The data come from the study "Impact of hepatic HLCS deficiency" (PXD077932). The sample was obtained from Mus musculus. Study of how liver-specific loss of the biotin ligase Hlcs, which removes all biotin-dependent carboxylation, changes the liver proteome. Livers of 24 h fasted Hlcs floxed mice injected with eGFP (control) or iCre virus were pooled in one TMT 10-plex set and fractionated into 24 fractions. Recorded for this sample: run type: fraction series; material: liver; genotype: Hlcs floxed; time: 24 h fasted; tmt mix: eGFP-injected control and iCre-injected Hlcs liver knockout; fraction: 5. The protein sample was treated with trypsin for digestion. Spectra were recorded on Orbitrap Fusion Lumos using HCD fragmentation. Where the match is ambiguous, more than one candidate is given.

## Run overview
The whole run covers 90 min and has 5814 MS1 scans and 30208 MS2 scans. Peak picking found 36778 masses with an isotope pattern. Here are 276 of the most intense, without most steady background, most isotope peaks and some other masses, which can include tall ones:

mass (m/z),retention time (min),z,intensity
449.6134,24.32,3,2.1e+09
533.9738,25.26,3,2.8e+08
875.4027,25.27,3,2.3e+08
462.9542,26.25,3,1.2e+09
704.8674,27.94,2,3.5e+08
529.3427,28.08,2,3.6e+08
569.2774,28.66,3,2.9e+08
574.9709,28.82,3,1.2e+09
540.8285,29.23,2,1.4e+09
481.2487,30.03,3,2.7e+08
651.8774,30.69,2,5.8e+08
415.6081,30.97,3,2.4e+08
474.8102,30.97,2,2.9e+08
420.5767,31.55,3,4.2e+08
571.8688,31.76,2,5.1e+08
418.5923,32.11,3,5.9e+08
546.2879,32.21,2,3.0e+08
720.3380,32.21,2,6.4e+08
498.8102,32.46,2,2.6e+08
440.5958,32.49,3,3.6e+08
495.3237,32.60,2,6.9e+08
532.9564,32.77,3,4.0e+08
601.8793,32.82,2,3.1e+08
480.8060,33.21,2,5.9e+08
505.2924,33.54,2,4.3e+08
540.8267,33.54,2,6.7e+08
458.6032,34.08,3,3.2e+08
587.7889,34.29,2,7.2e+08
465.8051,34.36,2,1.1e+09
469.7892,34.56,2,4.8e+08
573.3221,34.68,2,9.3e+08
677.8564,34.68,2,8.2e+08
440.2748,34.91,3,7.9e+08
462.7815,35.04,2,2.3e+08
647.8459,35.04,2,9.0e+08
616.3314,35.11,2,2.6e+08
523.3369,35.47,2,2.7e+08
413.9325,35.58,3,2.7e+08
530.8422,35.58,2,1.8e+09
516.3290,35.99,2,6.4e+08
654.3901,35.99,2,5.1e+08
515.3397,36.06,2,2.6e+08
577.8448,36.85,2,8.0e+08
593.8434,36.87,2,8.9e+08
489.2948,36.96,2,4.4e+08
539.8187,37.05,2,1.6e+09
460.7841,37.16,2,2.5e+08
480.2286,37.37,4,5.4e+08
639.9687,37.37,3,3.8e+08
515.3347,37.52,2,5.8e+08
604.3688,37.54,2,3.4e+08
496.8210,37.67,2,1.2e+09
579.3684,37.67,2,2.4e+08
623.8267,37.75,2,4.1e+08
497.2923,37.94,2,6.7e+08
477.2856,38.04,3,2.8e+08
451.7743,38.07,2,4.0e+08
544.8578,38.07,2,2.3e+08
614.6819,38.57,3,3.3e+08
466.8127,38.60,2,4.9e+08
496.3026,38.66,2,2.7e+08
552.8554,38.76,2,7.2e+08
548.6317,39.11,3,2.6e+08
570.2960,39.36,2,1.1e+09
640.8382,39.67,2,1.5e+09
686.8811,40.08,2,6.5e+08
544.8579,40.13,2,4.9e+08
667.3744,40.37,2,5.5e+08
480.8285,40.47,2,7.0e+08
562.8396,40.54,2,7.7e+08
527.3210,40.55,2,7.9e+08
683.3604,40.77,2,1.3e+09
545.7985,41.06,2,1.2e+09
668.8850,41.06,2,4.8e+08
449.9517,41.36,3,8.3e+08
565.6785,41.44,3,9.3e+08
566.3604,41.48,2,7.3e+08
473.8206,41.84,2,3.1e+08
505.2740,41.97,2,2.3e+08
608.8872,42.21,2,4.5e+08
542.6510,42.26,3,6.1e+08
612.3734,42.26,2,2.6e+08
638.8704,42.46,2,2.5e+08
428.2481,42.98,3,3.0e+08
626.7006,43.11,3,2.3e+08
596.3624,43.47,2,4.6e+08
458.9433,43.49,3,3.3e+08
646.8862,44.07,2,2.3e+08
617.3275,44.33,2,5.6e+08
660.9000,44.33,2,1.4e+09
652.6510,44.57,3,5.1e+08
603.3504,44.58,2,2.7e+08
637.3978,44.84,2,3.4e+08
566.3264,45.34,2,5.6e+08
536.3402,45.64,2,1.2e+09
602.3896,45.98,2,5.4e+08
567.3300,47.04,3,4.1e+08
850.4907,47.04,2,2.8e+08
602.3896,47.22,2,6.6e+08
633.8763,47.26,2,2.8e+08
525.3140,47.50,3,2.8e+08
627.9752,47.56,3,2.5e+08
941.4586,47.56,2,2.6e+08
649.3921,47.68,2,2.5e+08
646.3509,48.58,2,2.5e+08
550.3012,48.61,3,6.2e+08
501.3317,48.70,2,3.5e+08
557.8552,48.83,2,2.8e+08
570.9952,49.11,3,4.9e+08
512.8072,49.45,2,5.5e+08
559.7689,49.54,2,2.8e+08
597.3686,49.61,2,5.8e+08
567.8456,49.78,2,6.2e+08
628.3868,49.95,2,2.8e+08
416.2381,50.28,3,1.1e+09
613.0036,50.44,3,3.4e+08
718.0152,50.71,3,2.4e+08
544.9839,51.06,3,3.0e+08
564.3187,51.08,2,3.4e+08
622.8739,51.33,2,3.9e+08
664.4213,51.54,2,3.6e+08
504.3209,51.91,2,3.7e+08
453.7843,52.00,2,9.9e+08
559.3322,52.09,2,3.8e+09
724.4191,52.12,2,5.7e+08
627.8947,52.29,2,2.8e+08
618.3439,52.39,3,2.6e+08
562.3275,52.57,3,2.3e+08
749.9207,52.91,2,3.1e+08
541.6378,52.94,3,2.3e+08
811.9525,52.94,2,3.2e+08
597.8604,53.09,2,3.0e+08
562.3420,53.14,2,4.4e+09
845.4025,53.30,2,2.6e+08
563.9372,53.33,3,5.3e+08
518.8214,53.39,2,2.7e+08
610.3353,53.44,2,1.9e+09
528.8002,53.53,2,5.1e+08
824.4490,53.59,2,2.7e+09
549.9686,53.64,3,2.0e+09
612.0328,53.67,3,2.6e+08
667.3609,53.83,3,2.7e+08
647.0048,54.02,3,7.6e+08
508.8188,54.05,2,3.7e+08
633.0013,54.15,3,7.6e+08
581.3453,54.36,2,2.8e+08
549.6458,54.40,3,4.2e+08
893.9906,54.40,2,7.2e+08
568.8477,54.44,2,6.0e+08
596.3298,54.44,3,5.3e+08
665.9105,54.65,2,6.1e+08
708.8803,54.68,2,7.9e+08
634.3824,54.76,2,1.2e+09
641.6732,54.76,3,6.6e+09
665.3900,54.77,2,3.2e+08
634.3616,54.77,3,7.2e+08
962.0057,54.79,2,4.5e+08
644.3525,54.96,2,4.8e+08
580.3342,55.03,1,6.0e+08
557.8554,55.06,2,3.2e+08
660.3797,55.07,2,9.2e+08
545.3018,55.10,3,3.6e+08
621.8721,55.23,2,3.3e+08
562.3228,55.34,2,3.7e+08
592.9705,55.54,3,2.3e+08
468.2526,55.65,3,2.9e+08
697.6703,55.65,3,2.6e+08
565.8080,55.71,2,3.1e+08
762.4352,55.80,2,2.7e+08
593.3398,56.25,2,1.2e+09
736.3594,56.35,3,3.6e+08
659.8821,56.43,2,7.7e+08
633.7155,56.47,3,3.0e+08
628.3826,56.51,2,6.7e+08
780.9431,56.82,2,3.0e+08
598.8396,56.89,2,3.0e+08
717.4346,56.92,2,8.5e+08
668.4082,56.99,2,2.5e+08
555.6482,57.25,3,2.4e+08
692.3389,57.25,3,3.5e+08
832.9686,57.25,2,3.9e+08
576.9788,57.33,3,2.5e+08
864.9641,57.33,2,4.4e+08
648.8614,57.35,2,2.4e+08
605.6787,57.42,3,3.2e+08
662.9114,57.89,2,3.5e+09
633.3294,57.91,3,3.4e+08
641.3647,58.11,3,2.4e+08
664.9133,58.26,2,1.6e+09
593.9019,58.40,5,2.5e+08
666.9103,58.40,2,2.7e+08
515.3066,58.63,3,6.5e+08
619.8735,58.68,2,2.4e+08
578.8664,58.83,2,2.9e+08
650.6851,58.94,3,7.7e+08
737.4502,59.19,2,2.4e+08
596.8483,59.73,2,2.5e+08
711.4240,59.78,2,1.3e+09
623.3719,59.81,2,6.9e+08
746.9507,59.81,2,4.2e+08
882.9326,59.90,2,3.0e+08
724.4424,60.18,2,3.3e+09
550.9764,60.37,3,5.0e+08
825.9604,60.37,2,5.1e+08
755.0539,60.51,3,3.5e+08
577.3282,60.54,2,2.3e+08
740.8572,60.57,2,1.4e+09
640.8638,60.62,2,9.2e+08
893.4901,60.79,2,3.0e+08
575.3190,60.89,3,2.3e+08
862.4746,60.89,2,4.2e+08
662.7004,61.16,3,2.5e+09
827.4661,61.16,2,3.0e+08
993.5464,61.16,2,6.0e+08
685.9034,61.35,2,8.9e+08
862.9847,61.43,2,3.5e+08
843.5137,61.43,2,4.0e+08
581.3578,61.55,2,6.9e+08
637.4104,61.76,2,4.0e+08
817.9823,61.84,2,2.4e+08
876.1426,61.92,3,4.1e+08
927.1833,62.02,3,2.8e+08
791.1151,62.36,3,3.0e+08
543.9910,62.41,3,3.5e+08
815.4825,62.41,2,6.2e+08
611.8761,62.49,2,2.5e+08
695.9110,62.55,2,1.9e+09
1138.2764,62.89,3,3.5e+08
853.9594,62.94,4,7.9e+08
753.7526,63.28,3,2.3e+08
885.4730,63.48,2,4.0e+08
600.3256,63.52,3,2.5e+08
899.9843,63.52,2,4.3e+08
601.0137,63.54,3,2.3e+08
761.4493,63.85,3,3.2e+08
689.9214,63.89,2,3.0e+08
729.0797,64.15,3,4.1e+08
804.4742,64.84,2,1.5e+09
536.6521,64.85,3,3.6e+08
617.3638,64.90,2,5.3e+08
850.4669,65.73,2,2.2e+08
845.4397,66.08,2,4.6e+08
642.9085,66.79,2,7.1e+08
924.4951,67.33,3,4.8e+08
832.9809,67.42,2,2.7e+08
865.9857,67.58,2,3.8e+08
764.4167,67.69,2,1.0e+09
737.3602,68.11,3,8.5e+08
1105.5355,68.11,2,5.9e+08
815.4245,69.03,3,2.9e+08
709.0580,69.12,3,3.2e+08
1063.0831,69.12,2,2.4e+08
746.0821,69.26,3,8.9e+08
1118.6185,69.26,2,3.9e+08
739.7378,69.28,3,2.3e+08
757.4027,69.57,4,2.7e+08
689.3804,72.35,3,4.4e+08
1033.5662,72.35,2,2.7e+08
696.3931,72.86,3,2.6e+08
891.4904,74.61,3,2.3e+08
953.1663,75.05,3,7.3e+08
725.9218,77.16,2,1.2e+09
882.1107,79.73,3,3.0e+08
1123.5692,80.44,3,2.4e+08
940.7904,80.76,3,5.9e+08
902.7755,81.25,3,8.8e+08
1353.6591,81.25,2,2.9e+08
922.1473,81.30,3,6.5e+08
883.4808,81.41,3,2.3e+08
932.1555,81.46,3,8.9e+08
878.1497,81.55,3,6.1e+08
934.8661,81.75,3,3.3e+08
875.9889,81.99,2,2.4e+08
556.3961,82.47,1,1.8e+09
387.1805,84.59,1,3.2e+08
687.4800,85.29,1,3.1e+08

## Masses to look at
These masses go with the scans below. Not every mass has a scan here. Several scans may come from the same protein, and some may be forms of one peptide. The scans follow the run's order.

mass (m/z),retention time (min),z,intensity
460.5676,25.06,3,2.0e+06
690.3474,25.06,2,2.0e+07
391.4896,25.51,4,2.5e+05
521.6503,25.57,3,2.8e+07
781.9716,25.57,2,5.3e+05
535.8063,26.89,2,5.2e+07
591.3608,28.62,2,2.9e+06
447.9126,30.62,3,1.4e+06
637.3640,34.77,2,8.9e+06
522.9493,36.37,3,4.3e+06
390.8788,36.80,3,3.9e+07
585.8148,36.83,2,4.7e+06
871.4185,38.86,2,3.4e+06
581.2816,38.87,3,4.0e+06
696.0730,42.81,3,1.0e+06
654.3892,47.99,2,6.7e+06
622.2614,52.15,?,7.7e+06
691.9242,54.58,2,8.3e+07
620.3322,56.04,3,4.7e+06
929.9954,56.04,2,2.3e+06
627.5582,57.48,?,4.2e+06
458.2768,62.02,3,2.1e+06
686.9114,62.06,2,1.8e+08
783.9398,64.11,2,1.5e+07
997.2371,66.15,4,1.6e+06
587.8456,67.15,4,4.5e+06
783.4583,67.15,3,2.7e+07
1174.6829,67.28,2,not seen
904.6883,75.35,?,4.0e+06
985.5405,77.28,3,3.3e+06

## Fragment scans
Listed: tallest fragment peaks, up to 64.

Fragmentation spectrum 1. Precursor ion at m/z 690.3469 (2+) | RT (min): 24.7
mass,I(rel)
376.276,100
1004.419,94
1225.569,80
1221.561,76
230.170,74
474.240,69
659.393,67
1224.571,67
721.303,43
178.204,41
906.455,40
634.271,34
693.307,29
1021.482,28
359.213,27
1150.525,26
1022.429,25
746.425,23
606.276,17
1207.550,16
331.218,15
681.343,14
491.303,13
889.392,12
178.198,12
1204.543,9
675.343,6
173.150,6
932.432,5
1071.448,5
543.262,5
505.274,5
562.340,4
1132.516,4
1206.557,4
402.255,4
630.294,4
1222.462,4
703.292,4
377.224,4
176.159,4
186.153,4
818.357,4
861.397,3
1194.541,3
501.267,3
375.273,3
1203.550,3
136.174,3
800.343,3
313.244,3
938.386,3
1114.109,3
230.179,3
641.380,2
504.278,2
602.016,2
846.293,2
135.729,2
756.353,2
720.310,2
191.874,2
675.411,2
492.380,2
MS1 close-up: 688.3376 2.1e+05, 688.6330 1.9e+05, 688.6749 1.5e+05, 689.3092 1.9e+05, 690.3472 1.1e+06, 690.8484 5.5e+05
Labelled peaks:
- y1, 376.276
- y2, 491.303
- y3, 562.340
- y4, 659.393
- y5, 746.425
- y6, 906.455
- y7, 1021.482
- b1, 359.213
- b2, 474.240
- b3, 634.271
- b4, 721.303
- b5, 818.357
- b6, 889.392
- b7, 1004.419
- y4-H2O, 641.380
- b4-H2O, 703.292
- b5-H2O, 800.343
- a1, 331.218
- a3, 606.276
- a4, 693.307
- a6, 861.397
- parent-H2O^2, 681.343
- tag ion, 230.170
Putative peptide: [TMT6plex]-EDC[Carbamidomethyl]SPADK[TMT6plex] [very strong, 99%]
Source protein: Carboxymethylenebutenolidase homolog (Cmbl, Q8R1G2)

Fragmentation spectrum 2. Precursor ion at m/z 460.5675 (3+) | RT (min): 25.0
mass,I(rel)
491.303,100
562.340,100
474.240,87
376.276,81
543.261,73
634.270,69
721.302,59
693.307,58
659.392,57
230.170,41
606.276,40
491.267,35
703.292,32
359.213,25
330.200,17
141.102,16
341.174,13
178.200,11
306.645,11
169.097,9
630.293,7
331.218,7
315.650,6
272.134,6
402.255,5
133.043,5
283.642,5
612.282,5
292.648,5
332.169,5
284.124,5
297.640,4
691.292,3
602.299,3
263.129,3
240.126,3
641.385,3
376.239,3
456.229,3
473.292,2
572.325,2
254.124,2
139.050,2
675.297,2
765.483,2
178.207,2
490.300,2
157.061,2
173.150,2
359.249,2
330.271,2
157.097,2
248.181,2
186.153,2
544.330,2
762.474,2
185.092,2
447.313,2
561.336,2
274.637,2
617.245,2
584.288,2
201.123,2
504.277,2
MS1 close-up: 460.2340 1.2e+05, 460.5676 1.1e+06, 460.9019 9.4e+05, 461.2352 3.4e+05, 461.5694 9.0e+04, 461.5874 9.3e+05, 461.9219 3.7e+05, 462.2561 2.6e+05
The same neutral mass as scan 1, at another charge and at about the same time. The peaks in common include scan 1's b1, b2, b3, b4, y1, y2, y3 and y4.
Labelled peaks:
- y1, 376.276
- y2, 491.303
- y3, 562.340
- y4, 659.392
- y4^2, 330.200
- b1, 359.213
- b2, 474.240
- b3, 634.270
- b4, 721.302
- y1-NH3, 359.249
- y2-H2O, 473.292
- y3-H2O, 544.330
- y4-H2O, 641.385
- b2-H2O, 456.229
- b4-H2O, 703.292
- a1, 331.218
- a3, 606.276
- a4, 693.307
- internal PA-CO, 141.102
- internal SP-CO, 157.097
- internal PA, 169.097
- internal SP, 185.092
- internal PAD, 284.124
- imm. C(cam), 133.043
- tag ion, 230.170
Putative peptide: [TMT6plex]-EDC[Carbamidomethyl]SPADK[TMT6plex] [very strong, 99%]
Source protein: Carboxymethylenebutenolidase homolog (Cmbl, Q8R1G2)

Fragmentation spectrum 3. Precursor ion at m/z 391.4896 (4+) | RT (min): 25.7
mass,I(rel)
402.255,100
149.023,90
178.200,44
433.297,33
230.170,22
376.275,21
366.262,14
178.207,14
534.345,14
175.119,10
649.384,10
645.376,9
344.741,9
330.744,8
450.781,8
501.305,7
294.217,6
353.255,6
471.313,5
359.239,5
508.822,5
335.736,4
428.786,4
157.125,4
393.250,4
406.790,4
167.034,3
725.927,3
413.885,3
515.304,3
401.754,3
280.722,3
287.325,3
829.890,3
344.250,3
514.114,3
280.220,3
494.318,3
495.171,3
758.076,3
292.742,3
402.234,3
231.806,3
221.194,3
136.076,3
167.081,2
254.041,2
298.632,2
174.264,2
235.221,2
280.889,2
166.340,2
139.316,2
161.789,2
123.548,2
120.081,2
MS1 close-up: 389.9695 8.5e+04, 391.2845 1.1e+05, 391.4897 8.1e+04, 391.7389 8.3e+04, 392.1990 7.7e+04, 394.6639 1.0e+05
Labelled peaks:
- y1, 376.275
- y2, 433.297
- y3, 534.345
- b1^2, 294.217
- b2^2, 344.741
- b3^2, 402.255
- b4^2, 450.781
- b5^2, 515.304
- y4-H2O, 645.376
- b2-H2O^2, 335.736
- b3-H2O^2, 393.250
- tag ion, 230.170
Putative peptide: [TMT6plex]-K[TMT6plex]TDPETGK[TMT6plex] [very strong, 99%]
Source protein: Glycerol-3-phosphate dehydrogenase, mitochondrial (Gpd2, Q64521)

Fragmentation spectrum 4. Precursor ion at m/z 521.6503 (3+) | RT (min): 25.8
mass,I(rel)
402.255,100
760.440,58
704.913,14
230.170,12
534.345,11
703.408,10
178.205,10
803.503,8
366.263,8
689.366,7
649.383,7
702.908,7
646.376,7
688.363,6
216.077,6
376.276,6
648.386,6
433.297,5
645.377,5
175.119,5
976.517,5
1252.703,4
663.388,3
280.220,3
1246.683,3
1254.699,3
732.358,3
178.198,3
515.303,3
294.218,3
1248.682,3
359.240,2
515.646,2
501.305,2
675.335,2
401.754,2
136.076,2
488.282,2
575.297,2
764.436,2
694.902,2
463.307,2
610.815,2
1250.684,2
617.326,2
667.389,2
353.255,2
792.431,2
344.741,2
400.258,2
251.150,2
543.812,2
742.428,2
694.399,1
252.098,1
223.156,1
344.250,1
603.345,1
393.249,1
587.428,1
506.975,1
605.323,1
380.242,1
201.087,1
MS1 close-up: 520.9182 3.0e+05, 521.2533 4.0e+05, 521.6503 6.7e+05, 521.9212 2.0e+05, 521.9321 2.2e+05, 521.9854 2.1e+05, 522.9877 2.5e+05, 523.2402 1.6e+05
Same neutral mass as scan 3, at another charge and at about the same time. The peaks in common include scan 3's b1^2, b2^2, b3^2, b5^2, y1, y2 and y3.
Labelled peaks:
- y1, 376.276
- y2, 433.297
- y3, 534.345
- y4, 663.388
- y5, 760.440
- y7, 976.517
- b1, 587.428
- b1^2, 294.218
- b2^2, 344.741
- b3, 803.503
- b3^2, 402.255
- b5^2, 515.303
- y4-H2O, 645.377
- y5-H2O, 742.428
- b3-H2O^2, 393.249
- parent-H2O^3, 515.646
- tag ion, 230.170
Putative peptide: [TMT6plex]-K[TMT6plex]TDPETGK[TMT6plex] [very strong, 99%]
Source protein: Glycerol-3-phosphate dehydrogenase, mitochondrial (Gpd2, Q64521)

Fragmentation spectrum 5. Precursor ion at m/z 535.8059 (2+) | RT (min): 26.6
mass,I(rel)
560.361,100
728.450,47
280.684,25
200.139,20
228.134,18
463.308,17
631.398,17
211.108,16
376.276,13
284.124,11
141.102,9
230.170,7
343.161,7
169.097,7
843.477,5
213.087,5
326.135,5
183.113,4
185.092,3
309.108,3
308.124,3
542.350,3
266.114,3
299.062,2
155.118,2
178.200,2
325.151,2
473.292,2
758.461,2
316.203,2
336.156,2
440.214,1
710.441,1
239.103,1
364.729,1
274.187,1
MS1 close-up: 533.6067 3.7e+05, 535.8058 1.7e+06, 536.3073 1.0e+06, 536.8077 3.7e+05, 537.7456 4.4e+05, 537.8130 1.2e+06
Labelled peaks:
- y1, 376.276
- y2, 463.308
- y3, 560.361
- y4, 631.398
- y4^2, 316.203
- y5, 728.450
- y5^2, 364.729
- y6, 843.477
- b2, 228.134
- b3, 343.161
- b4, 440.214
- y3-H2O, 542.350
- y5-H2O, 710.441
- b2-NH3, 211.108
- b3-H2O, 325.151
- b3-NH3, 326.135
- a2, 200.139
- internal PA-CO, 141.102
- internal PA, 169.097
- internal PS, 185.092
- internal DP, 213.087
- internal DPA, 284.124
- tag ion, 230.170
Putative peptide: NLDPAPSK[TMT6plex] [very strong, 99%]
Source protein: Solute carrier family 37 (glucose-6-phosphate transporter), member 4 (Slc37a4, A0A1L1SUI3)

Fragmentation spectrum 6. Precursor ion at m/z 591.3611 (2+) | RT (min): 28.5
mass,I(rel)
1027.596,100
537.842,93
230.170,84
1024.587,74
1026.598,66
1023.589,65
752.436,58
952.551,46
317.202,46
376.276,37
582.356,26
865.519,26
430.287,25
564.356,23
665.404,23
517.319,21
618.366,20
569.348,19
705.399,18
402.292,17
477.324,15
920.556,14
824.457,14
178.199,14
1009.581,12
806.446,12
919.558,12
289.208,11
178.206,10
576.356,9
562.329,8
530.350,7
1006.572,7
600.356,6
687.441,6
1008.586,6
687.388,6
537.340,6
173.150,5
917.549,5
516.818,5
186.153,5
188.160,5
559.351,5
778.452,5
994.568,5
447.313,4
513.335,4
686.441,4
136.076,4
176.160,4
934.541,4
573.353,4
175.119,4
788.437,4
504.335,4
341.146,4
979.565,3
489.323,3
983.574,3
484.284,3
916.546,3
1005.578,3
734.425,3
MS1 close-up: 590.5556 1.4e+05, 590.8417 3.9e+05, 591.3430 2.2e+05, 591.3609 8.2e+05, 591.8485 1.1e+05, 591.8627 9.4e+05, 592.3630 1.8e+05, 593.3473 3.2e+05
Labelled peaks:
- y1, 376.276
- y2, 477.324
- y3, 564.356
- y4, 665.404
- y5, 752.436
- y6, 865.519
- b1, 317.202
- b2, 430.287
- b3, 517.319
- b4, 618.366
- b5, 705.399
- b6, 806.446
- y5-H2O, 734.425
- b4-H2O, 600.356
- b5-H2O, 687.388
- b6-H2O, 788.437
- a1, 289.208
- a2, 402.292
- a3, 489.323
- a6, 778.452
- parent-H2O^2, 582.356
- tag ion, 230.170
Putative peptide: [TMT6plex]-SISTSTK[TMT6plex] [very strong, 99%]
Source protein: DnaJ homolog subfamily B member 6 (Dnajb6, O54946)

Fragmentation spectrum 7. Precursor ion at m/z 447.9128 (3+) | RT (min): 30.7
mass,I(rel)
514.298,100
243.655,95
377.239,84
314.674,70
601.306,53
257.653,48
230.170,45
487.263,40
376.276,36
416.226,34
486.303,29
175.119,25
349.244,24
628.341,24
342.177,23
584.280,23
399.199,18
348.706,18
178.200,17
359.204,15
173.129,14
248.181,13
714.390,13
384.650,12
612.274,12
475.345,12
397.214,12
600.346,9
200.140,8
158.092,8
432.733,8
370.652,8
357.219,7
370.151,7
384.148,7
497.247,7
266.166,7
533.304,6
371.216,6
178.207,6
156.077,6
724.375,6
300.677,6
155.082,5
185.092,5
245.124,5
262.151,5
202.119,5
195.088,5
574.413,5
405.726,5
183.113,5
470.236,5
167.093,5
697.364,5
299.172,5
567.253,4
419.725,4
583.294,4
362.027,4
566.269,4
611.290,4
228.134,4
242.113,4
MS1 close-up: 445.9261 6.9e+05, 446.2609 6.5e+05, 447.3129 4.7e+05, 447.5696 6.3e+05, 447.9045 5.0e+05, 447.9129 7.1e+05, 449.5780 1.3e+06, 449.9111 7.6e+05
Labelled peaks:
- y1, 175.119
- y2, 262.151
- y3, 359.204
- y4, 416.226
- y5, 487.263
- y6, 601.306
- y7, 714.390
- b1, 377.239
- b2, 514.298
- b2^2, 257.653
- b3, 628.341
- b3^2, 314.674
- b4^2, 371.216
- y1-NH3, 158.092
- y2-NH3, 245.124
- y3-NH3, 342.177
- y4-NH3, 399.199
- y5-NH3, 470.236
- y6-H2O, 583.294
- y6-NH3, 584.280
- y7-NH3, 697.364
- b5-NH3^2, 419.725
- a1, 349.244
- a2, 486.303
- a3, 600.346
- internal GP, 155.082
- internal PS, 185.092
- internal NL-CO, 200.140
- internal NL, 228.134
- internal GPS, 242.113
- internal LNA, 299.172
- tag ion, 230.170
Putative peptide: [TMT6plex]-FHNLNAGPSR [very strong, 99%]
Source protein: Glycerol-3-phosphate dehydrogenase, mitochondrial (Gpd2, Q64521)

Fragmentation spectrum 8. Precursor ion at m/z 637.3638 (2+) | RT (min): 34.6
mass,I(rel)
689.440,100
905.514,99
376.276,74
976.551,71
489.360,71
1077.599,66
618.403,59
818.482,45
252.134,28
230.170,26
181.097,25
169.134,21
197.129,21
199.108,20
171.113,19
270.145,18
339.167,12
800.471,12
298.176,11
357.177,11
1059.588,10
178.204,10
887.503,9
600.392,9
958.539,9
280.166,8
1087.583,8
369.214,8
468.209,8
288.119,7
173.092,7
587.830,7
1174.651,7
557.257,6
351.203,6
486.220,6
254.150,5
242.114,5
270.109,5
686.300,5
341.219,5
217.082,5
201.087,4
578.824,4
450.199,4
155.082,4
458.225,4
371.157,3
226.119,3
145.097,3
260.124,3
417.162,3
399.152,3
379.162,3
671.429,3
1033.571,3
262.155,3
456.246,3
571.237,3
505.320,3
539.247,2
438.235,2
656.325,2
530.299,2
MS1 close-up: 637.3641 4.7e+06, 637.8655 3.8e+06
Labelled peaks:
- y1, 376.276
- y2, 489.360
- y3, 618.403
- y4, 689.440
- y5, 818.482
- y6, 905.514
- y7, 976.551
- y8, 1077.599
- y9, 1174.651
- y9^2, 587.830
- b2, 197.129
- b3, 298.176
- b4, 369.214
- b5, 456.246
- b7, 656.325
- y3-H2O, 600.392
- y4-H2O, 671.429
- y5-H2O, 800.471
- y6-H2O, 887.503
- y7-H2O, 958.539
- y8-H2O, 1059.588
- y8-H2O^2, 530.299
- y9-H2O^2, 578.824
- b3-H2O, 280.166
- b4-H2O, 351.203
- b5-H2O, 438.235
- a2, 169.134
- a4, 341.219
- internal TA-CO, 145.097
- internal TA-H2O, 155.082
- internal PT-CO, 171.113
- internal TA, 173.092
- internal PT-H2O, 181.097
- internal PT, 199.108
- internal EA, 201.087
- internal SE, 217.082
- internal TAS-H2O, 242.114
- internal PTA-H2O, 252.134
- internal TAS, 260.124
- internal ASE-H2O, 270.109
- internal PTA, 270.145
- internal ASE, 288.119
- internal PTAS, 357.177
- internal SEAE, 417.162
- internal PTASE, 486.220
- internal PTASEA, 557.257
- tag ion, 230.170
Putative peptide: VPTASEAELK[TMT6plex] [very strong, 99%]
Source protein: Lactosylceramide alpha-2,3-sialyltransferase (St3gal5, O88829)

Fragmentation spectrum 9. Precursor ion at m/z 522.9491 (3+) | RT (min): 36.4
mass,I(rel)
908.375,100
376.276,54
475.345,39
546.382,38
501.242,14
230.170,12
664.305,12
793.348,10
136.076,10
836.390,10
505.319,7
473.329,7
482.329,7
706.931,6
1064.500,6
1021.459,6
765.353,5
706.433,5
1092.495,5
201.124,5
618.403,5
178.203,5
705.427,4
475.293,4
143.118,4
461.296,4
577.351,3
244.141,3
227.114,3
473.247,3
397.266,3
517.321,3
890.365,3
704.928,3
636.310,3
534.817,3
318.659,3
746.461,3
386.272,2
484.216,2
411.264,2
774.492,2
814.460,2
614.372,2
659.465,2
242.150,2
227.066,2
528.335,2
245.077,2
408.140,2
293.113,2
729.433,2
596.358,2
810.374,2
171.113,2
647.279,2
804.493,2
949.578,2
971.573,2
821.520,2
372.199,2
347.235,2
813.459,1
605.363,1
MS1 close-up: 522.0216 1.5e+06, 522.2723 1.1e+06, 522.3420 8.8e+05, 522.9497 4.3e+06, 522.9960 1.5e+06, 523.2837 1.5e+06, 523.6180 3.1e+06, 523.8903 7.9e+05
Labelled peaks:
- y1, 376.276
- y2, 475.345
- y3, 546.382
- y4, 659.465
- y5, 774.492
- b2, 244.141
- b3, 372.199
- b4, 501.242
- b5, 664.305
- b6, 793.348
- b7, 908.375
- b8, 1021.459
- b9, 1092.495
- b2-NH3, 227.114
- b4-NH3, 484.216
- b5-NH3, 647.279
- b7-H2O, 890.365
- a4, 473.247
- a5, 636.310
- a6, 765.353
- a9, 1064.500
- internal AV-CO, 143.118
- internal AV, 171.113
- internal ED-H2O, 227.066
- internal ED, 245.077
- internal EY, 293.113
- internal YED, 408.140
- imm. Y, 136.076
- tag ion, 230.170
Putative peptide: SRQEYEDIAVK[TMT6plex] [very strong, 99%]
Source protein: UDP-N-acetylglucosamine--peptide N-acetylglucosaminyltransferase 110 kDa subunit (Ogt, Q8CGY8)

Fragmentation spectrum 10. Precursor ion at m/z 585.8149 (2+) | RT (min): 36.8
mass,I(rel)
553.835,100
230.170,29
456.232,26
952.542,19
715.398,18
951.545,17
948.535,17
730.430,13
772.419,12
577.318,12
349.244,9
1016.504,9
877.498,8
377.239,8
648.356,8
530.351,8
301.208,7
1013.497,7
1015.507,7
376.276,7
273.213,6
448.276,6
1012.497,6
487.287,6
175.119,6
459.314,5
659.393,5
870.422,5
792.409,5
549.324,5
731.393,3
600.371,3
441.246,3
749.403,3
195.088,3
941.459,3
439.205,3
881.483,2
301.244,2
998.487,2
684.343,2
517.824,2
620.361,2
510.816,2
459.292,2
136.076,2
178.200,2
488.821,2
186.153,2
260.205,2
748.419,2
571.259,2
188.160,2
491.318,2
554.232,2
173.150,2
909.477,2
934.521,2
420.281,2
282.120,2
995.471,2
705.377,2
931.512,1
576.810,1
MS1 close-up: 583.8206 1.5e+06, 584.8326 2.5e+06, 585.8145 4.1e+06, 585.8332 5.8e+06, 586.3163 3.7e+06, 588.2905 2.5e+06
Labelled peaks:
- y1, 175.119
- y4, 456.232
- y5, 571.259
- y6, 684.343
- y7, 870.422
- b1, 301.208
- b2, 487.287
- b3, 600.371
- b4, 715.398
- b5, 772.419
- b6, 909.477
- y4-NH3, 439.205
- y5-NH3, 554.232
- a1, 273.213
- a2, 459.292
- a6, 881.483
- parent-H2O^2, 576.810
- internal GHS, 282.120
- tag ion, 230.170
Putative peptide: [TMT6plex]-AWLDGHSR [very strong, 99%]
Source protein: 3-hydroxyanthranilate 3,4-dioxygenase (Haao, Q78JT3)

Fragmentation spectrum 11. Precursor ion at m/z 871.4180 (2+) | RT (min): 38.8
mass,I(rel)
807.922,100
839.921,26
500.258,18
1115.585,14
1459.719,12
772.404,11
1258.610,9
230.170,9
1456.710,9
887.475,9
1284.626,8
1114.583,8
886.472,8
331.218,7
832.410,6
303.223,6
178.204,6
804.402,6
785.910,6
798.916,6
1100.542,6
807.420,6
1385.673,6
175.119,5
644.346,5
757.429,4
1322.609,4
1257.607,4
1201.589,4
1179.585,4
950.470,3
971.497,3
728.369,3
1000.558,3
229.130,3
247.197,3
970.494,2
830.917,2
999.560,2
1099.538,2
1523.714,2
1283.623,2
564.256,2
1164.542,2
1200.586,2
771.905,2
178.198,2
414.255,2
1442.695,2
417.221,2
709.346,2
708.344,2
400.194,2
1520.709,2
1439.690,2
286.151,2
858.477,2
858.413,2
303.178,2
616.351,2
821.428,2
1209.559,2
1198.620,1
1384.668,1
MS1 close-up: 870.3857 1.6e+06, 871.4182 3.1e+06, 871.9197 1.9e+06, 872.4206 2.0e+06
Labelled peaks:
- y1, 175.119
- y2, 303.178
- y3, 417.221
- y4, 564.256
- b1, 331.218
- b4, 708.344
- b5, 821.428
- b6, 950.470
- y2-NH3, 286.151
- y3-NH3, 400.194
- y4-CH4SO, 500.258
- y6-CH4SO, 728.369
- y8-CH4SO, 970.494
- y9-CH4SO, 1099.538
- y10-CH4SO, 1200.586
- b2-CH4SO, 414.255
- b4-CH4SO, 644.346
- b5-CH4SO, 757.429
- b6-CH4SO, 886.472
- b7-CH4SO, 999.560
- b8-CH4SO, 1114.583
- a1, 303.223
- tag ion, 230.170
- b6-CH4SO isotope, 887.475
Putative peptide: [TMT6plex]-TM[Oxidation]TELEIDM[Oxidation]NQR [strong, 90%]
Source protein: Ubiquitin carboxyl-terminal hydrolase 5 (Usp5, P56399)

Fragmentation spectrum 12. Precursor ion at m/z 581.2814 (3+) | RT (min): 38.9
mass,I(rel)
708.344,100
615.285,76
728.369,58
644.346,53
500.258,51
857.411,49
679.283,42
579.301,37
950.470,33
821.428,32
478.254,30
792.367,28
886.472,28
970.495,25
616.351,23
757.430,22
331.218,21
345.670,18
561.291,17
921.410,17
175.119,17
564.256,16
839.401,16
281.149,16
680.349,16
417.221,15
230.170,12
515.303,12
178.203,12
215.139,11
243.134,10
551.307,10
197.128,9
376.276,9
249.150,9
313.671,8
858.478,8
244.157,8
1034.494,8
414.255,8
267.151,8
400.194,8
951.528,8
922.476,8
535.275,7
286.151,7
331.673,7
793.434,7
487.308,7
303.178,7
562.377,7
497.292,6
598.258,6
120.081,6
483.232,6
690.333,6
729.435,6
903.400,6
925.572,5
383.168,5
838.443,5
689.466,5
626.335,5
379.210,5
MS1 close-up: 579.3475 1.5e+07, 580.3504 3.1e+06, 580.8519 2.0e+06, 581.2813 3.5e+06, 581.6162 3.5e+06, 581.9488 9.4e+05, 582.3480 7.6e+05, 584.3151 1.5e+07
The same neutral mass as scan 11, in a different charge state and at about the same time. Shared peaks include scan 11's b1, b4, b5, b6, y1, y2, y3 and y4.
Labelled peaks:
- y1, 175.119
- y2, 303.178
- y3, 417.221
- y4, 564.256
- y5, 679.283
- y6, 792.367
- y7, 921.410
- y8, 1034.494
- b1, 331.218
- b2, 478.254
- b3, 579.301
- b4, 708.344
- b5, 821.428
- b6, 950.470
- y2-NH3, 286.151
- y3-NH3, 400.194
- y4-CH4SO, 500.258
- y5-CH4SO, 615.285
- y6-CH4SO, 728.369
- y7-CH4SO, 857.411
- y7-H2O, 903.400
- y8-CH4SO, 970.495
- b2-CH4SO, 414.255
- b3-CH4SO, 515.303
- b3-H2O, 561.291
- b4-CH4SO, 644.346
- b4-H2O, 690.333
- b5-CH4SO, 757.430
- b6-CH4SO, 886.472
- a3, 551.307
- a4, 680.349
- a5, 793.434
- a6, 922.476
- tag ion, 230.170
Putative peptide: [TMT6plex]-TM[Oxidation]TELEIDM[Oxidation]NQR [very strong, 99%]
Source protein: Ubiquitin carboxyl-terminal hydrolase 5 (Usp5, P56399)

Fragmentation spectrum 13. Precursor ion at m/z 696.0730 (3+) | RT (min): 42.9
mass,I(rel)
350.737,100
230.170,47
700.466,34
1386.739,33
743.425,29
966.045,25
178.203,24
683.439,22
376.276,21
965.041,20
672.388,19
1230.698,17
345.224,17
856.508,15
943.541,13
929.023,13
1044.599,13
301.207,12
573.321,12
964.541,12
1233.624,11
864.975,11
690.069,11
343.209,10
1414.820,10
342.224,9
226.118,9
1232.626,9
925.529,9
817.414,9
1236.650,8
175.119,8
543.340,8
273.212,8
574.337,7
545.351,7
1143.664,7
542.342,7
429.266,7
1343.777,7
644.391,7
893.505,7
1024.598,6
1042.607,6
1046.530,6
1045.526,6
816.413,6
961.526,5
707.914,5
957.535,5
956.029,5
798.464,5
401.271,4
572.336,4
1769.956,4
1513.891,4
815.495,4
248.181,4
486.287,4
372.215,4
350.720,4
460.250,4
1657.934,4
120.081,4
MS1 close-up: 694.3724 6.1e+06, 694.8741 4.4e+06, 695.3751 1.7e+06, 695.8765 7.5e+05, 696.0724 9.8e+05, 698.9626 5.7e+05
Labelled peaks:
- y1, 376.276
- y4, 700.466
- y4^2, 350.737
- y5, 815.495
- y7, 1044.599
- y8^2, 572.336
- y9, 1230.698
- y10, 1343.777
- y11, 1414.820
- y11^2, 707.914
- y12, 1513.891
- y14, 1657.934
- y15^2, 893.505
- b1, 301.207
- b2, 429.266
- b3, 486.287
- b4, 573.321
- b5, 672.388
- b6, 743.425
- b7, 856.508
- b8, 943.541
- b9, 1042.607
- b10, 1143.664
- b12, 1386.739
- y4-NH3, 683.439
- y4-NH3^2, 342.224
- y5-NH3, 798.464
- b8-H2O, 925.529
- b9-H2O, 1024.598
- a1, 273.212
- a2, 401.271
- a5, 644.391
- parent-H2O^3, 690.069
- tag ion, 230.170
Putative peptide: [TMT6plex]-AQGSVALSVTQDPARK[TMT6plex] [very strong, 99%]
Source protein: 3-hydroxyanthranilate 3,4-dioxygenase (Haao, Q78JT3)

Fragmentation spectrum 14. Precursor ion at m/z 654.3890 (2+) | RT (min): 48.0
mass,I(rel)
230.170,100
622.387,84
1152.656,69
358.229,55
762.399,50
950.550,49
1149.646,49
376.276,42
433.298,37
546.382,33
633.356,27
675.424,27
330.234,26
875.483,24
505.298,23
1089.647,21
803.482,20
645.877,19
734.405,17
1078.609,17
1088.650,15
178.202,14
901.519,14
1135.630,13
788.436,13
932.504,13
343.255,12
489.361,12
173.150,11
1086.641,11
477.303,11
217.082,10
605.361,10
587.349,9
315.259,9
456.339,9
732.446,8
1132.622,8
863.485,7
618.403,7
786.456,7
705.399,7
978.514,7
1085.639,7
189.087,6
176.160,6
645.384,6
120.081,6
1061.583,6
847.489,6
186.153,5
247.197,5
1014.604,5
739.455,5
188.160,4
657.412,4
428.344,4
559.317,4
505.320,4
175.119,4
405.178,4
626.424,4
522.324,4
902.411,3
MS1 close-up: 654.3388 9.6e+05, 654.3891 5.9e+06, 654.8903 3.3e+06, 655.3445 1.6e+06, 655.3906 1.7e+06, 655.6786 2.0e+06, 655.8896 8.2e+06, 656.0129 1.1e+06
Labelled peaks:
- y1, 376.276
- y2, 433.298
- y3, 546.382
- y4, 675.424
- y5, 803.482
- y6, 950.550
- b1, 358.229
- b2, 505.298
- b3, 633.356
- b4, 762.399
- b5, 875.483
- b6, 932.504
- y4-H2O, 657.412
- y5-NH3, 786.456
- a1, 330.234
- a2, 477.303
- a3, 605.361
- a4, 734.405
- a5, 847.489
- parent-H2O^2, 645.384
- parent-NH3^2, 645.877
- internal FQE, 405.178
- imm. F, 120.081
- tag ion, 230.170
Putative peptide: [TMT6plex]-QFQELGK[TMT6plex] [very strong, 99%]
Source protein: Afamin (Afm, O89020)

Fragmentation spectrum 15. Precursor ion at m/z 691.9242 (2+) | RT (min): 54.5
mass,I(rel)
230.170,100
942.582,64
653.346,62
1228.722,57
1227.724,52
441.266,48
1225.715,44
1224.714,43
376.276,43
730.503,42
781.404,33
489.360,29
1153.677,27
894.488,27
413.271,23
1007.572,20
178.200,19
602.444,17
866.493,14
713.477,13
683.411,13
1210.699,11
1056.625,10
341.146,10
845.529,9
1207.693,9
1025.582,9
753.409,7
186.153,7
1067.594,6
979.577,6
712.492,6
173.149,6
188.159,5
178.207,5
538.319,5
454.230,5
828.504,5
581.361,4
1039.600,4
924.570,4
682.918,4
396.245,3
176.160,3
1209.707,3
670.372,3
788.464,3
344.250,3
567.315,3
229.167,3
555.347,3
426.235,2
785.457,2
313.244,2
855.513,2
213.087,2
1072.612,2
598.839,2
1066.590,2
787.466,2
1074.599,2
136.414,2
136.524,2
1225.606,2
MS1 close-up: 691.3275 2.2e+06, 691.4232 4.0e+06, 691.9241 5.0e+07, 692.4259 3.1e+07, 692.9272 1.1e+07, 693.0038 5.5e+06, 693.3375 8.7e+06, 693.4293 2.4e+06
Labelled peaks:
- y1, 376.276
- y2, 489.360
- y3, 602.444
- y4, 730.503
- y5, 845.529
- y6, 942.582
- y7, 1056.625
- b2, 441.266
- b3, 538.319
- b4, 653.346
- b5, 781.404
- b6, 894.488
- b7, 1007.572
- y4-H2O, 712.492
- y4-NH3, 713.477
- y5-NH3, 828.504
- y6-H2O, 924.570
- y7-NH3, 1039.600
- a2, 413.271
- a5, 753.409
- a6, 866.493
- a7, 979.577
- parent-H2O^2, 682.918
- parent-NH3^2, 683.411
- internal PD, 213.087
- internal PDQ, 341.146
- internal PDQL, 454.230
- internal PDQLL, 567.315
- tag ion, 230.170
Putative peptide: [TMT6plex]-PNPDQLLK[TMT6plex] [very strong, 99%]
Source protein: 3-hydroxyanthranilate 3,4-dioxygenase (Haao, Q78JT3)

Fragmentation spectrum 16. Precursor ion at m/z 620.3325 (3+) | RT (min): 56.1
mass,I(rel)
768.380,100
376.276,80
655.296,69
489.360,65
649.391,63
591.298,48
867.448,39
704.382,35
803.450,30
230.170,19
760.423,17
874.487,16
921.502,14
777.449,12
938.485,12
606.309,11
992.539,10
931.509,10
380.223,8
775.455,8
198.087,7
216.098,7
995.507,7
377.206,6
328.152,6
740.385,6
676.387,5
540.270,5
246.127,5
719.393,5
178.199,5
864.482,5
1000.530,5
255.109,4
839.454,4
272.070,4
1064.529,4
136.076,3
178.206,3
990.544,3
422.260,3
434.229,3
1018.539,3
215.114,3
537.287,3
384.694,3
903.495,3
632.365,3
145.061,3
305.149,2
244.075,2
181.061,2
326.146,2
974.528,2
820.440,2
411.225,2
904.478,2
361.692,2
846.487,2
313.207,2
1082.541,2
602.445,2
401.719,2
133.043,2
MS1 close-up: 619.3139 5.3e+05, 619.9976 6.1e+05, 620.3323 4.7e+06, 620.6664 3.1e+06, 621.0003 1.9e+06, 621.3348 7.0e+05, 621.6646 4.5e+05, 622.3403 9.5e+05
Labelled peaks:
- y1, 376.276
- y2, 489.360
- y3, 649.391
- y4, 777.449
- y5, 864.482
- y6, 921.502
- y7, 992.539
- b1, 377.206
- b2, 540.270
- b3, 655.296
- b4, 768.380
- b5, 867.448
- b6, 938.485
- b7, 995.507
- b8, 1082.541
- y3-NH3, 632.365
- y4-NH3, 760.423
- y6-H2O, 903.495
- y6-NH3, 904.478
- y7-H2O, 974.528
- b3-CH4SO, 591.298
- b4-CH4SO, 704.382
- b5-CH4SO, 803.450
- b6-CH4SO, 874.487
- b7-CH4SO, 931.509
- b8-CH4SO, 1018.539
- b8-H2O, 1064.529
- a4, 740.385
- a5, 839.454
- internal GS, 145.061
- internal SQ-H2O, 198.087
- internal SQ, 216.098
- imm. C(cam), 133.043
- imm. Y, 136.076
- tag ion, 230.170
Putative peptide: [TMT6plex]-M[Oxidation]YDLVAGSQC[Carbamidomethyl]LK[TMT6plex] [very strong, 99%]
Source protein: Glycerol-3-phosphate dehydrogenase, mitochondrial (Gpd2, Q64521)

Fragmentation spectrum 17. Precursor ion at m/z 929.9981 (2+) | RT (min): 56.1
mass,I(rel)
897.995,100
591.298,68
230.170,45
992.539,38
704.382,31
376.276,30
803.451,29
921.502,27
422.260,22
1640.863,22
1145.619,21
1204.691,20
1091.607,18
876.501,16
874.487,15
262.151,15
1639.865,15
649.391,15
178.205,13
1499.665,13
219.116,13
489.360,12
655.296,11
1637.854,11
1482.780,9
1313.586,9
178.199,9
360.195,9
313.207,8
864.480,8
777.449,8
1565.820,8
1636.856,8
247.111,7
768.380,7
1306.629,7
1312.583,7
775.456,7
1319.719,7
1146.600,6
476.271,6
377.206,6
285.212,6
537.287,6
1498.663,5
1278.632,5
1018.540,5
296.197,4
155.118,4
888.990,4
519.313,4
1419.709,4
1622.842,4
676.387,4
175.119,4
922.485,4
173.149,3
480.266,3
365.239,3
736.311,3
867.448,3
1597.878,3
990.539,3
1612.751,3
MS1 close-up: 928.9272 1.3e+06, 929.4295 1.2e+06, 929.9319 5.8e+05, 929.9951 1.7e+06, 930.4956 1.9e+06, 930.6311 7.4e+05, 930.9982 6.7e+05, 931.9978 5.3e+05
Same neutral mass as scan 16, in a different charge state and at about the same time. Shared peaks include that scan's b5, y1, y2, y3, y4, y5, y6 and y7.
Labelled peaks:
- y1, 376.276
- y2, 489.360
- y3, 649.391
- y4, 777.449
- y5, 864.480
- y6, 921.502
- y7, 992.539
- y8, 1091.607
- y9, 1204.691
- y10, 1319.719
- y11, 1482.780
- b1, 377.206
- b3, 655.296
- b4, 768.380
- b5, 867.448
- b2-CH4SO, 476.271
- b3-CH4SO, 591.298
- b4-CH4SO, 704.382
- b5-CH4SO, 803.451
- b6-CH4SO, 874.487
- b8-CH4SO, 1018.540
- b9-CH4SO, 1146.600
- b10-CH4SO, 1306.629
- b11-CH4SO, 1419.709
- parent-CH4SO^2, 897.995
- tag ion, 230.170
Putative peptide: [TMT6plex]-M[Oxidation]YDLVAGSQC[Carbamidomethyl]LK[TMT6plex] [very strong, 99%]
Source protein: Glycerol-3-phosphate dehydrogenase, mitochondrial (Gpd2, Q64521)

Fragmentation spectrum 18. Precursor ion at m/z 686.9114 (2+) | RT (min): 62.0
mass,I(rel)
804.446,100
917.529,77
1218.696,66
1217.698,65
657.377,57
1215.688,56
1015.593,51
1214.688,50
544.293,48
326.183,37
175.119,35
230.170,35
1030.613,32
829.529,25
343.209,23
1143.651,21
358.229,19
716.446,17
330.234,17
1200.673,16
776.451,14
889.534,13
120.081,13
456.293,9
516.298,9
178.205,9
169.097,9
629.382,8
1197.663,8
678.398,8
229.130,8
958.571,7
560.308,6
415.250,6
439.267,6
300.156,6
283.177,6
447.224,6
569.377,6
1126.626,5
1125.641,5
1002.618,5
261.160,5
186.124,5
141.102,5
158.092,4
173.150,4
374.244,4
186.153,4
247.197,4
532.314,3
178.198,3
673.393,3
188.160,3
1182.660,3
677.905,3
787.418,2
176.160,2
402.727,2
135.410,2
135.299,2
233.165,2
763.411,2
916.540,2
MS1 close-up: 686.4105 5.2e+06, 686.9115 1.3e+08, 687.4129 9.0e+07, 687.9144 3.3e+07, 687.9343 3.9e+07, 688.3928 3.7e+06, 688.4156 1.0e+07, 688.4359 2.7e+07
Labelled peaks:
- y1, 175.119
- y3, 343.209
- y4, 456.293
- y5, 569.377
- y6, 716.446
- y7, 829.529
- y8, 958.571
- y9, 1015.593
- b1, 358.229
- b2, 415.250
- b3, 544.293
- b4, 657.377
- b5, 804.446
- b6, 917.529
- b7, 1030.613
- y1-NH3, 158.092
- y2-NH3, 229.130
- y3-NH3, 326.183
- y4-NH3, 439.267
- b5-NH3, 787.418
- a1, 330.234
- a3, 516.298
- a4, 629.382
- a5, 776.451
- a6, 889.534
- a7, 1002.618
- parent-H2O^2, 677.905
- parent-NH3^2, 678.398
- internal PA-CO, 141.102
- internal PA, 169.097
- internal IF-CO, 233.165
- internal IF, 261.160
- internal GEI, 300.156
- internal IFL, 374.244
- internal GEIF, 447.224
- imm. F, 120.081
- tag ion, 230.170
Putative peptide: [TMT6plex]-QGEIFLLPAR [very strong, 99%]
Source protein: 3-hydroxyanthranilate 3,4-dioxygenase (Haao, Q78JT3)

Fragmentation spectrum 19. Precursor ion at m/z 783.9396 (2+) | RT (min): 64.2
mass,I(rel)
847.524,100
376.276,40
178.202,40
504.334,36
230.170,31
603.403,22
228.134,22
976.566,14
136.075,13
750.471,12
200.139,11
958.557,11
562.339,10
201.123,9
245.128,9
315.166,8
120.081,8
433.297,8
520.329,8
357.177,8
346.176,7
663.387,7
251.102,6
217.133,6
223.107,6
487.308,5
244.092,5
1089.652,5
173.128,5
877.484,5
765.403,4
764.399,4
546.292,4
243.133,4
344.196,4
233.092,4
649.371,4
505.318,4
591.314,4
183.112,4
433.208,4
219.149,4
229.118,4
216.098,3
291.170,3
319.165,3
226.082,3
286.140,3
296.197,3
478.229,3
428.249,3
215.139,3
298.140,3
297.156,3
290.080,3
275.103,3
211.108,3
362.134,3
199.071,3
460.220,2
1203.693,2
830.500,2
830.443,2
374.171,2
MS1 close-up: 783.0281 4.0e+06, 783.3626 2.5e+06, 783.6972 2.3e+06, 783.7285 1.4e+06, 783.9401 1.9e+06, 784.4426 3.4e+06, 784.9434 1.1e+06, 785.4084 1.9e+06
Labelled peaks:
- y1, 376.276
- y2, 504.334
- y3, 603.403
- y4, 750.471
- y5, 847.524
- y6, 976.566
- y7, 1089.652
- y8, 1203.693
- b2, 251.102
- b4, 478.229
- b5, 591.314
- y2-NH3, 487.308
- y5-NH3, 830.500
- y6-H2O, 958.557
- b2-H2O, 233.092
- b3-H2O, 346.176
- b4-H2O, 460.220
- a2, 223.107
- internal SI-CO, 173.128
- internal SI-H2O, 183.112
- internal IN-CO, 200.139
- internal SI, 201.123
- internal LE-CO, 215.139
- internal PF-CO, 217.133
- internal IN, 228.134
- internal LE, 243.133
- internal PF, 245.128
- internal SIN-H2O, 297.156
- internal SIN, 315.166
- internal PFV, 344.196
- internal NLE, 357.177
- internal EPF, 374.171
- internal SINL, 428.249
- imm. F, 120.081
- imm. Y, 136.075
- tag ion, 230.170
Putative peptide: YSINLEPFVQK[TMT6plex] [very strong, 99%]
Source protein: Lactosylceramide alpha-2,3-sialyltransferase (St3gal5, O88829)

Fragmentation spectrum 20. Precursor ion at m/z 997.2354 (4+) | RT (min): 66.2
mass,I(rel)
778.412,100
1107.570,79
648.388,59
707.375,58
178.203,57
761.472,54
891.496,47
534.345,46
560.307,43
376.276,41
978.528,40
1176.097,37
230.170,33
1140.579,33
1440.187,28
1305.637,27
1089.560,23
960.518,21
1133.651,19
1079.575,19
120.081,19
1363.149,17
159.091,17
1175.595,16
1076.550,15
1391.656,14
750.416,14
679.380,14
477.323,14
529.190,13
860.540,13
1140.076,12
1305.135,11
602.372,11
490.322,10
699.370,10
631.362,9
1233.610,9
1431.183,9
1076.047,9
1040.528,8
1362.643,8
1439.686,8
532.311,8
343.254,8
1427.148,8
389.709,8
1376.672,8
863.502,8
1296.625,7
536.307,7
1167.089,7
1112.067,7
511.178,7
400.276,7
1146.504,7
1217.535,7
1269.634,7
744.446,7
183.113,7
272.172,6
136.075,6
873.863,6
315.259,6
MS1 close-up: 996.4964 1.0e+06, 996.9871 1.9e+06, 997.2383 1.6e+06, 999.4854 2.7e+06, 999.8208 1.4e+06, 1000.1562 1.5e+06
Labelled peaks:
- y1, 376.276
- y2, 477.323
- y3, 534.345
- y4, 648.388
- y5, 761.472
- y6, 860.540
- y8, 1133.651
- y17^2, 1040.528
- y18^2, 1076.047
- y20^2, 1140.076
- y21^2, 1175.595
- y24^2, 1305.135
- y25^2, 1362.643
- y27^2, 1439.686
- b1, 343.254
- b2, 400.276
- b3, 560.307
- b4, 707.375
- b5, 778.412
- b6, 891.496
- b7, 978.528
- b8, 1107.570
- b11, 1376.672
- y4-NH3, 631.362
- y5-NH3, 744.446
- y21-NH3^2, 1167.089
- y24-NH3^2, 1296.625
- y27-NH3^2, 1431.183
- b7-H2O, 960.518
- b8-H2O, 1089.560
- a1, 315.259
- a3, 532.311
- a4, 679.380
- a5, 750.416
- a6, 863.502
- a8, 1079.575
- internal PGN[Deamidated]GSD, 529.190
- imm. F, 120.081
- imm. W, 159.091
- tag ion, 230.170
- y18^2 isotope, 1076.550
- y20^2 isotope, 1140.579
- y21^2 isotope, 1176.097
- y24^2 isotope, 1305.637
- y25^2 isotope, 1363.149
- y27^2 isotope, 1440.187
Putative peptide: [TMT6plex]-IGC[Carbamidomethyl]FALSEPGN[Deamidated]GSDAGAASTTAREEGDSWVLNGTK[TMT6plex] picked at isotope +1 [strong, 90%]
Source protein: Short-chain specific acyl-CoA dehydrogenase, mitochondrial (Acads, Q07417)

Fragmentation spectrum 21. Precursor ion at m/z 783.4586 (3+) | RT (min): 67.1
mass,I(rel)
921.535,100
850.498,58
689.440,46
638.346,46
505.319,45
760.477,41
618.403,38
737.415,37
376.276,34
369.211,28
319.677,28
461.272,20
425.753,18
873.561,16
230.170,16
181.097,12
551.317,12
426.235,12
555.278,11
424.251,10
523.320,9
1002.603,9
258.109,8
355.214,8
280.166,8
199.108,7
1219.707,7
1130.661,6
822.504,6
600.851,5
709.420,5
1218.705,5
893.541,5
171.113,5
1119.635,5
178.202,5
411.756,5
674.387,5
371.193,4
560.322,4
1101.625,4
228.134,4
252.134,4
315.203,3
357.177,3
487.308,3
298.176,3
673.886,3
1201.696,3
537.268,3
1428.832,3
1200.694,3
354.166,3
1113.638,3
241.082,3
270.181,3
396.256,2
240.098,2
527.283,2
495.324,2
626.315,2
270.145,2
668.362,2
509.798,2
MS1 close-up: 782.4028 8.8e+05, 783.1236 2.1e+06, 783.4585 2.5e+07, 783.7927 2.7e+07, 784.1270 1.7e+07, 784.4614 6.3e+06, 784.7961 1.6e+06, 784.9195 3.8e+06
Labelled peaks:
- y1, 376.276
- y2, 505.319
- y3, 618.403
- y4, 689.440
- y5, 760.477
- y6, 873.561
- y7, 1002.603
- y8, 1130.661
- b2, 424.251
- b3, 523.320
- b4, 638.346
- b4^2, 319.677
- b5, 737.415
- b5^2, 369.211
- b6, 850.498
- b6^2, 425.753
- b7, 921.535
- b7^2, 461.272
- b8^2, 509.798
- b9, 1119.635
- b9^2, 560.322
- b10, 1218.705
- b11^2, 673.886
- y2-H2O, 487.308
- y8-NH3, 1113.638
- b9-H2O, 1101.625
- b9-H2O^2, 551.317
- b10-H2O, 1200.694
- b10-H2O^2, 600.851
- a2, 396.256
- a3, 495.324
- a5, 709.420
- a6, 822.504
- a7, 893.541
- internal PT-CO, 171.113
- internal PT-H2O, 181.097
- internal PT, 199.108
- internal VQ, 228.134
- internal QE-H2O, 240.098
- internal APT-H2O, 252.134
- internal QE, 258.109
- internal APT, 270.145
- internal PTV-H2O, 280.166
- internal PTV, 298.176
- internal VQE, 357.177
- internal QEL, 371.193
- internal PTVQ, 426.235
- internal PTVQE, 555.278
- internal PTVQEL, 668.362
- tag ion, 230.170
- b11^2 isotope, 674.387
- b10-H2O isotope, 1201.696
- b10 isotope, 1219.707
Putative peptide: [TMT6plex]-GHVDVLAPTVQELAALEK[TMT6plex] [very strong, 99%]
Source protein: ATP-dependent RNA helicase DDX1 (Ddx1, Q91VR5)

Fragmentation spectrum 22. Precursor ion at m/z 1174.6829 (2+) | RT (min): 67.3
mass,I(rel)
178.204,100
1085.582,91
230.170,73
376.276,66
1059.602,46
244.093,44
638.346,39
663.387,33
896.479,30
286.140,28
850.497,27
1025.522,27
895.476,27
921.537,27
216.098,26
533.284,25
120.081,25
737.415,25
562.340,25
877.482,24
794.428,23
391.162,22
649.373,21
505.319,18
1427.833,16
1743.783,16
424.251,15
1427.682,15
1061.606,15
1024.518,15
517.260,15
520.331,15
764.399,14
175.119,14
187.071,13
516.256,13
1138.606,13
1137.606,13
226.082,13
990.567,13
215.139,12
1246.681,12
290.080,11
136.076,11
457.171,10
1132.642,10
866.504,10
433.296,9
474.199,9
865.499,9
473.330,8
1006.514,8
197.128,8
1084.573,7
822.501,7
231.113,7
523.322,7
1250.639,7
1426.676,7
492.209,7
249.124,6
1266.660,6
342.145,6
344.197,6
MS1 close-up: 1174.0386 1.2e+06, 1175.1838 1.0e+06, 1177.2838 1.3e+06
The same neutral mass as scan 21, in a different charge state and at about the same time. Recurring here: scan 21's b2, b3, b4, b5, b6, b7, y1 and y2.
Labelled peaks:
- y1, 376.276
- y2, 505.319
- y11, 1427.833
- b2, 424.251
- b3, 523.322
- b4, 638.346
- b5, 737.415
- b6, 850.497
- b7, 921.537
- a6, 822.501
- tag ion, 230.170
Putative peptide: [TMT6plex]-GHVDVLAPTVQELAALEK[TMT6plex] [strong, 90%]
Source protein: ATP-dependent RNA helicase DDX1 (Ddx1, Q91VR5)

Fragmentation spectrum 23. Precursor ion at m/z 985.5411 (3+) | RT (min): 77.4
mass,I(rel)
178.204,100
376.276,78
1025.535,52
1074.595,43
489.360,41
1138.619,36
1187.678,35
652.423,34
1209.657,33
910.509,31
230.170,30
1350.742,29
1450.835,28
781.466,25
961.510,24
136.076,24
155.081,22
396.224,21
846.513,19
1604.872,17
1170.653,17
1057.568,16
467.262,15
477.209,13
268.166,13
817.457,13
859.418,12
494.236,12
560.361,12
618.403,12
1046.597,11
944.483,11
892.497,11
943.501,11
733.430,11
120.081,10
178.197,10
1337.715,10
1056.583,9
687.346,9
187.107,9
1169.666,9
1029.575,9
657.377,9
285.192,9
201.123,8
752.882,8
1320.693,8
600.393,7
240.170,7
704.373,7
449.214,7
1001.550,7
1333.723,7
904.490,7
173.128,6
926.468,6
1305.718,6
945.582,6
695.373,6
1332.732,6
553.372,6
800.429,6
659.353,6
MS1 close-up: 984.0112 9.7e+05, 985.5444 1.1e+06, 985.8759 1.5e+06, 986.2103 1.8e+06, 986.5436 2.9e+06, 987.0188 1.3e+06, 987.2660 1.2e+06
Labelled peaks:
- y1, 376.276
- y2, 489.360
- y3, 652.423
- y4, 781.466
- y5, 910.509
- y6, 1025.535
- y7, 1138.619
- y8, 1209.657
- y9, 1337.715
- y12, 1604.872
- b4, 494.236
- b6, 704.373
- b7, 817.457
- b8, 904.490
- b9, 961.510
- b10, 1074.595
- b11, 1187.678
- b12, 1350.742
- y5-H2O, 892.497
- y9-NH3, 1320.693
- b4-NH3, 477.209
- b6-NH3, 687.346
- b7-NH3, 800.429
- b9-H2O, 943.501
- b9-NH3, 944.483
- b10-H2O, 1056.583
- b10-NH3, 1057.568
- b11-H2O, 1169.666
- b11-NH3, 1170.653
- b12-H2O, 1332.732
- b12-NH3, 1333.723
- a10, 1046.597
- internal PG, 155.081
- internal LS-CO, 173.128
- internal LS, 201.123
- internal PGL, 268.166
- internal PGLQ, 396.224
- internal PGLQA, 467.262
- imm. Y, 136.076
- tag ion, 230.170
Putative peptide: QVEHPLLSGLLYPGLQALDEEYLK[TMT6plex] [very strong, 99%]
Source protein: Tyrosine--tRNA ligase, cytoplasmic (Yars1, Q91WQ3)

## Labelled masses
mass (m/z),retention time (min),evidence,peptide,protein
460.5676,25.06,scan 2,[TMT6plex]-EDC[Carbamidomethyl]SPADK[TMT6plex],Cmbl
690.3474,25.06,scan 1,[TMT6plex]-EDC[Carbamidomethyl]SPADK[TMT6plex],Cmbl
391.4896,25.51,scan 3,[TMT6plex]-K[TMT6plex]TDPETGK[TMT6plex],Gpd2
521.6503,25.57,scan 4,[TMT6plex]-K[TMT6plex]TDPETGK[TMT6plex],Gpd2
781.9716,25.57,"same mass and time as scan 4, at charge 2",[TMT6plex]-K[TMT6plex]TDPETGK[TMT6plex],Gpd2
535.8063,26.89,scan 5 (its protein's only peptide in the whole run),NLDPAPSK[TMT6plex],Slc37a4 (rests on one peptide)
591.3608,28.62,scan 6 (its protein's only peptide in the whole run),[TMT6plex]-SISTSTK[TMT6plex],Dnajb6 (rests on one peptide)
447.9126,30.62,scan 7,[TMT6plex]-FHNLNAGPSR,Gpd2
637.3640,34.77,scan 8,VPTASEAELK[TMT6plex],St3gal5
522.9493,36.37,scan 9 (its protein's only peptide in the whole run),SRQEYEDIAVK[TMT6plex],Ogt (rests on one peptide)
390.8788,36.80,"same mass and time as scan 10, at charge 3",[TMT6plex]-AWLDGHSR,Haao
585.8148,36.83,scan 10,[TMT6plex]-AWLDGHSR,Haao
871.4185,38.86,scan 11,[TMT6plex]-TM[Oxidation]TELEIDM[Oxidation]NQR,Usp5
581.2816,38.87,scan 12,[TMT6plex]-TM[Oxidation]TELEIDM[Oxidation]NQR,Usp5
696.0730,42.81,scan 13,[TMT6plex]-AQGSVALSVTQDPARK[TMT6plex],Haao
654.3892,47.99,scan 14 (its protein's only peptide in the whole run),[TMT6plex]-QFQELGK[TMT6plex],Afm (rests on one peptide)
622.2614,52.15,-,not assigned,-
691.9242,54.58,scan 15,[TMT6plex]-PNPDQLLK[TMT6plex],Haao
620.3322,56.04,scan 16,[TMT6plex]-M[Oxidation]YDLVAGSQC[Carbamidomethyl]LK[TMT6plex],Gpd2
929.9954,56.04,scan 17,[TMT6plex]-M[Oxidation]YDLVAGSQC[Carbamidomethyl]LK[TMT6plex],Gpd2
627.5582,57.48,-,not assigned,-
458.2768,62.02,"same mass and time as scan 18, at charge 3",[TMT6plex]-QGEIFLLPAR,Haao
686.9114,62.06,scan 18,[TMT6plex]-QGEIFLLPAR,Haao
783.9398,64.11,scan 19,YSINLEPFVQK[TMT6plex],St3gal5
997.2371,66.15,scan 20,[TMT6plex]-IGC[Carbamidomethyl]FALSEPGN[Deamidated]GSDAGAASTTAREEGDSWVLNGTK[TMT6plex] picked at isotope +1,Acads
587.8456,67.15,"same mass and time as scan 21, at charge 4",[TMT6plex]-GHVDVLAPTVQELAALEK[TMT6plex],Ddx1
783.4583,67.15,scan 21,[TMT6plex]-GHVDVLAPTVQELAALEK[TMT6plex],Ddx1
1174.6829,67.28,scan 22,[TMT6plex]-GHVDVLAPTVQELAALEK[TMT6plex],Ddx1
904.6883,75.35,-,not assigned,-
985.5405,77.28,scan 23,QVEHPLLSGLLYPGLQALDEEYLK[TMT6plex],Yars1

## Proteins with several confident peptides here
- Scans 3, 4, 7, 16 and 17: 3 peptides of Glycerol-3-phosphate dehydrogenase, mitochondrial (Gpd2, Q64521). These scans cover residues 179-190, 255-262 and 454-463 of its 727 residues.
- Scans 8 and 19: 2 peptides of Lactosylceramide alpha-2,3-sialyltransferase (St3gal5, O88829). These scans cover residues 136-156 of its 414 residues.
- Scans 10, 13, 15 and 18: 4 peptides of 3-hydroxyanthranilate 3,4-dioxygenase (Haao, Q78JT3). These scans cover residues 79-88, 159-166, 185-192 and 267-282 of its 286 residues.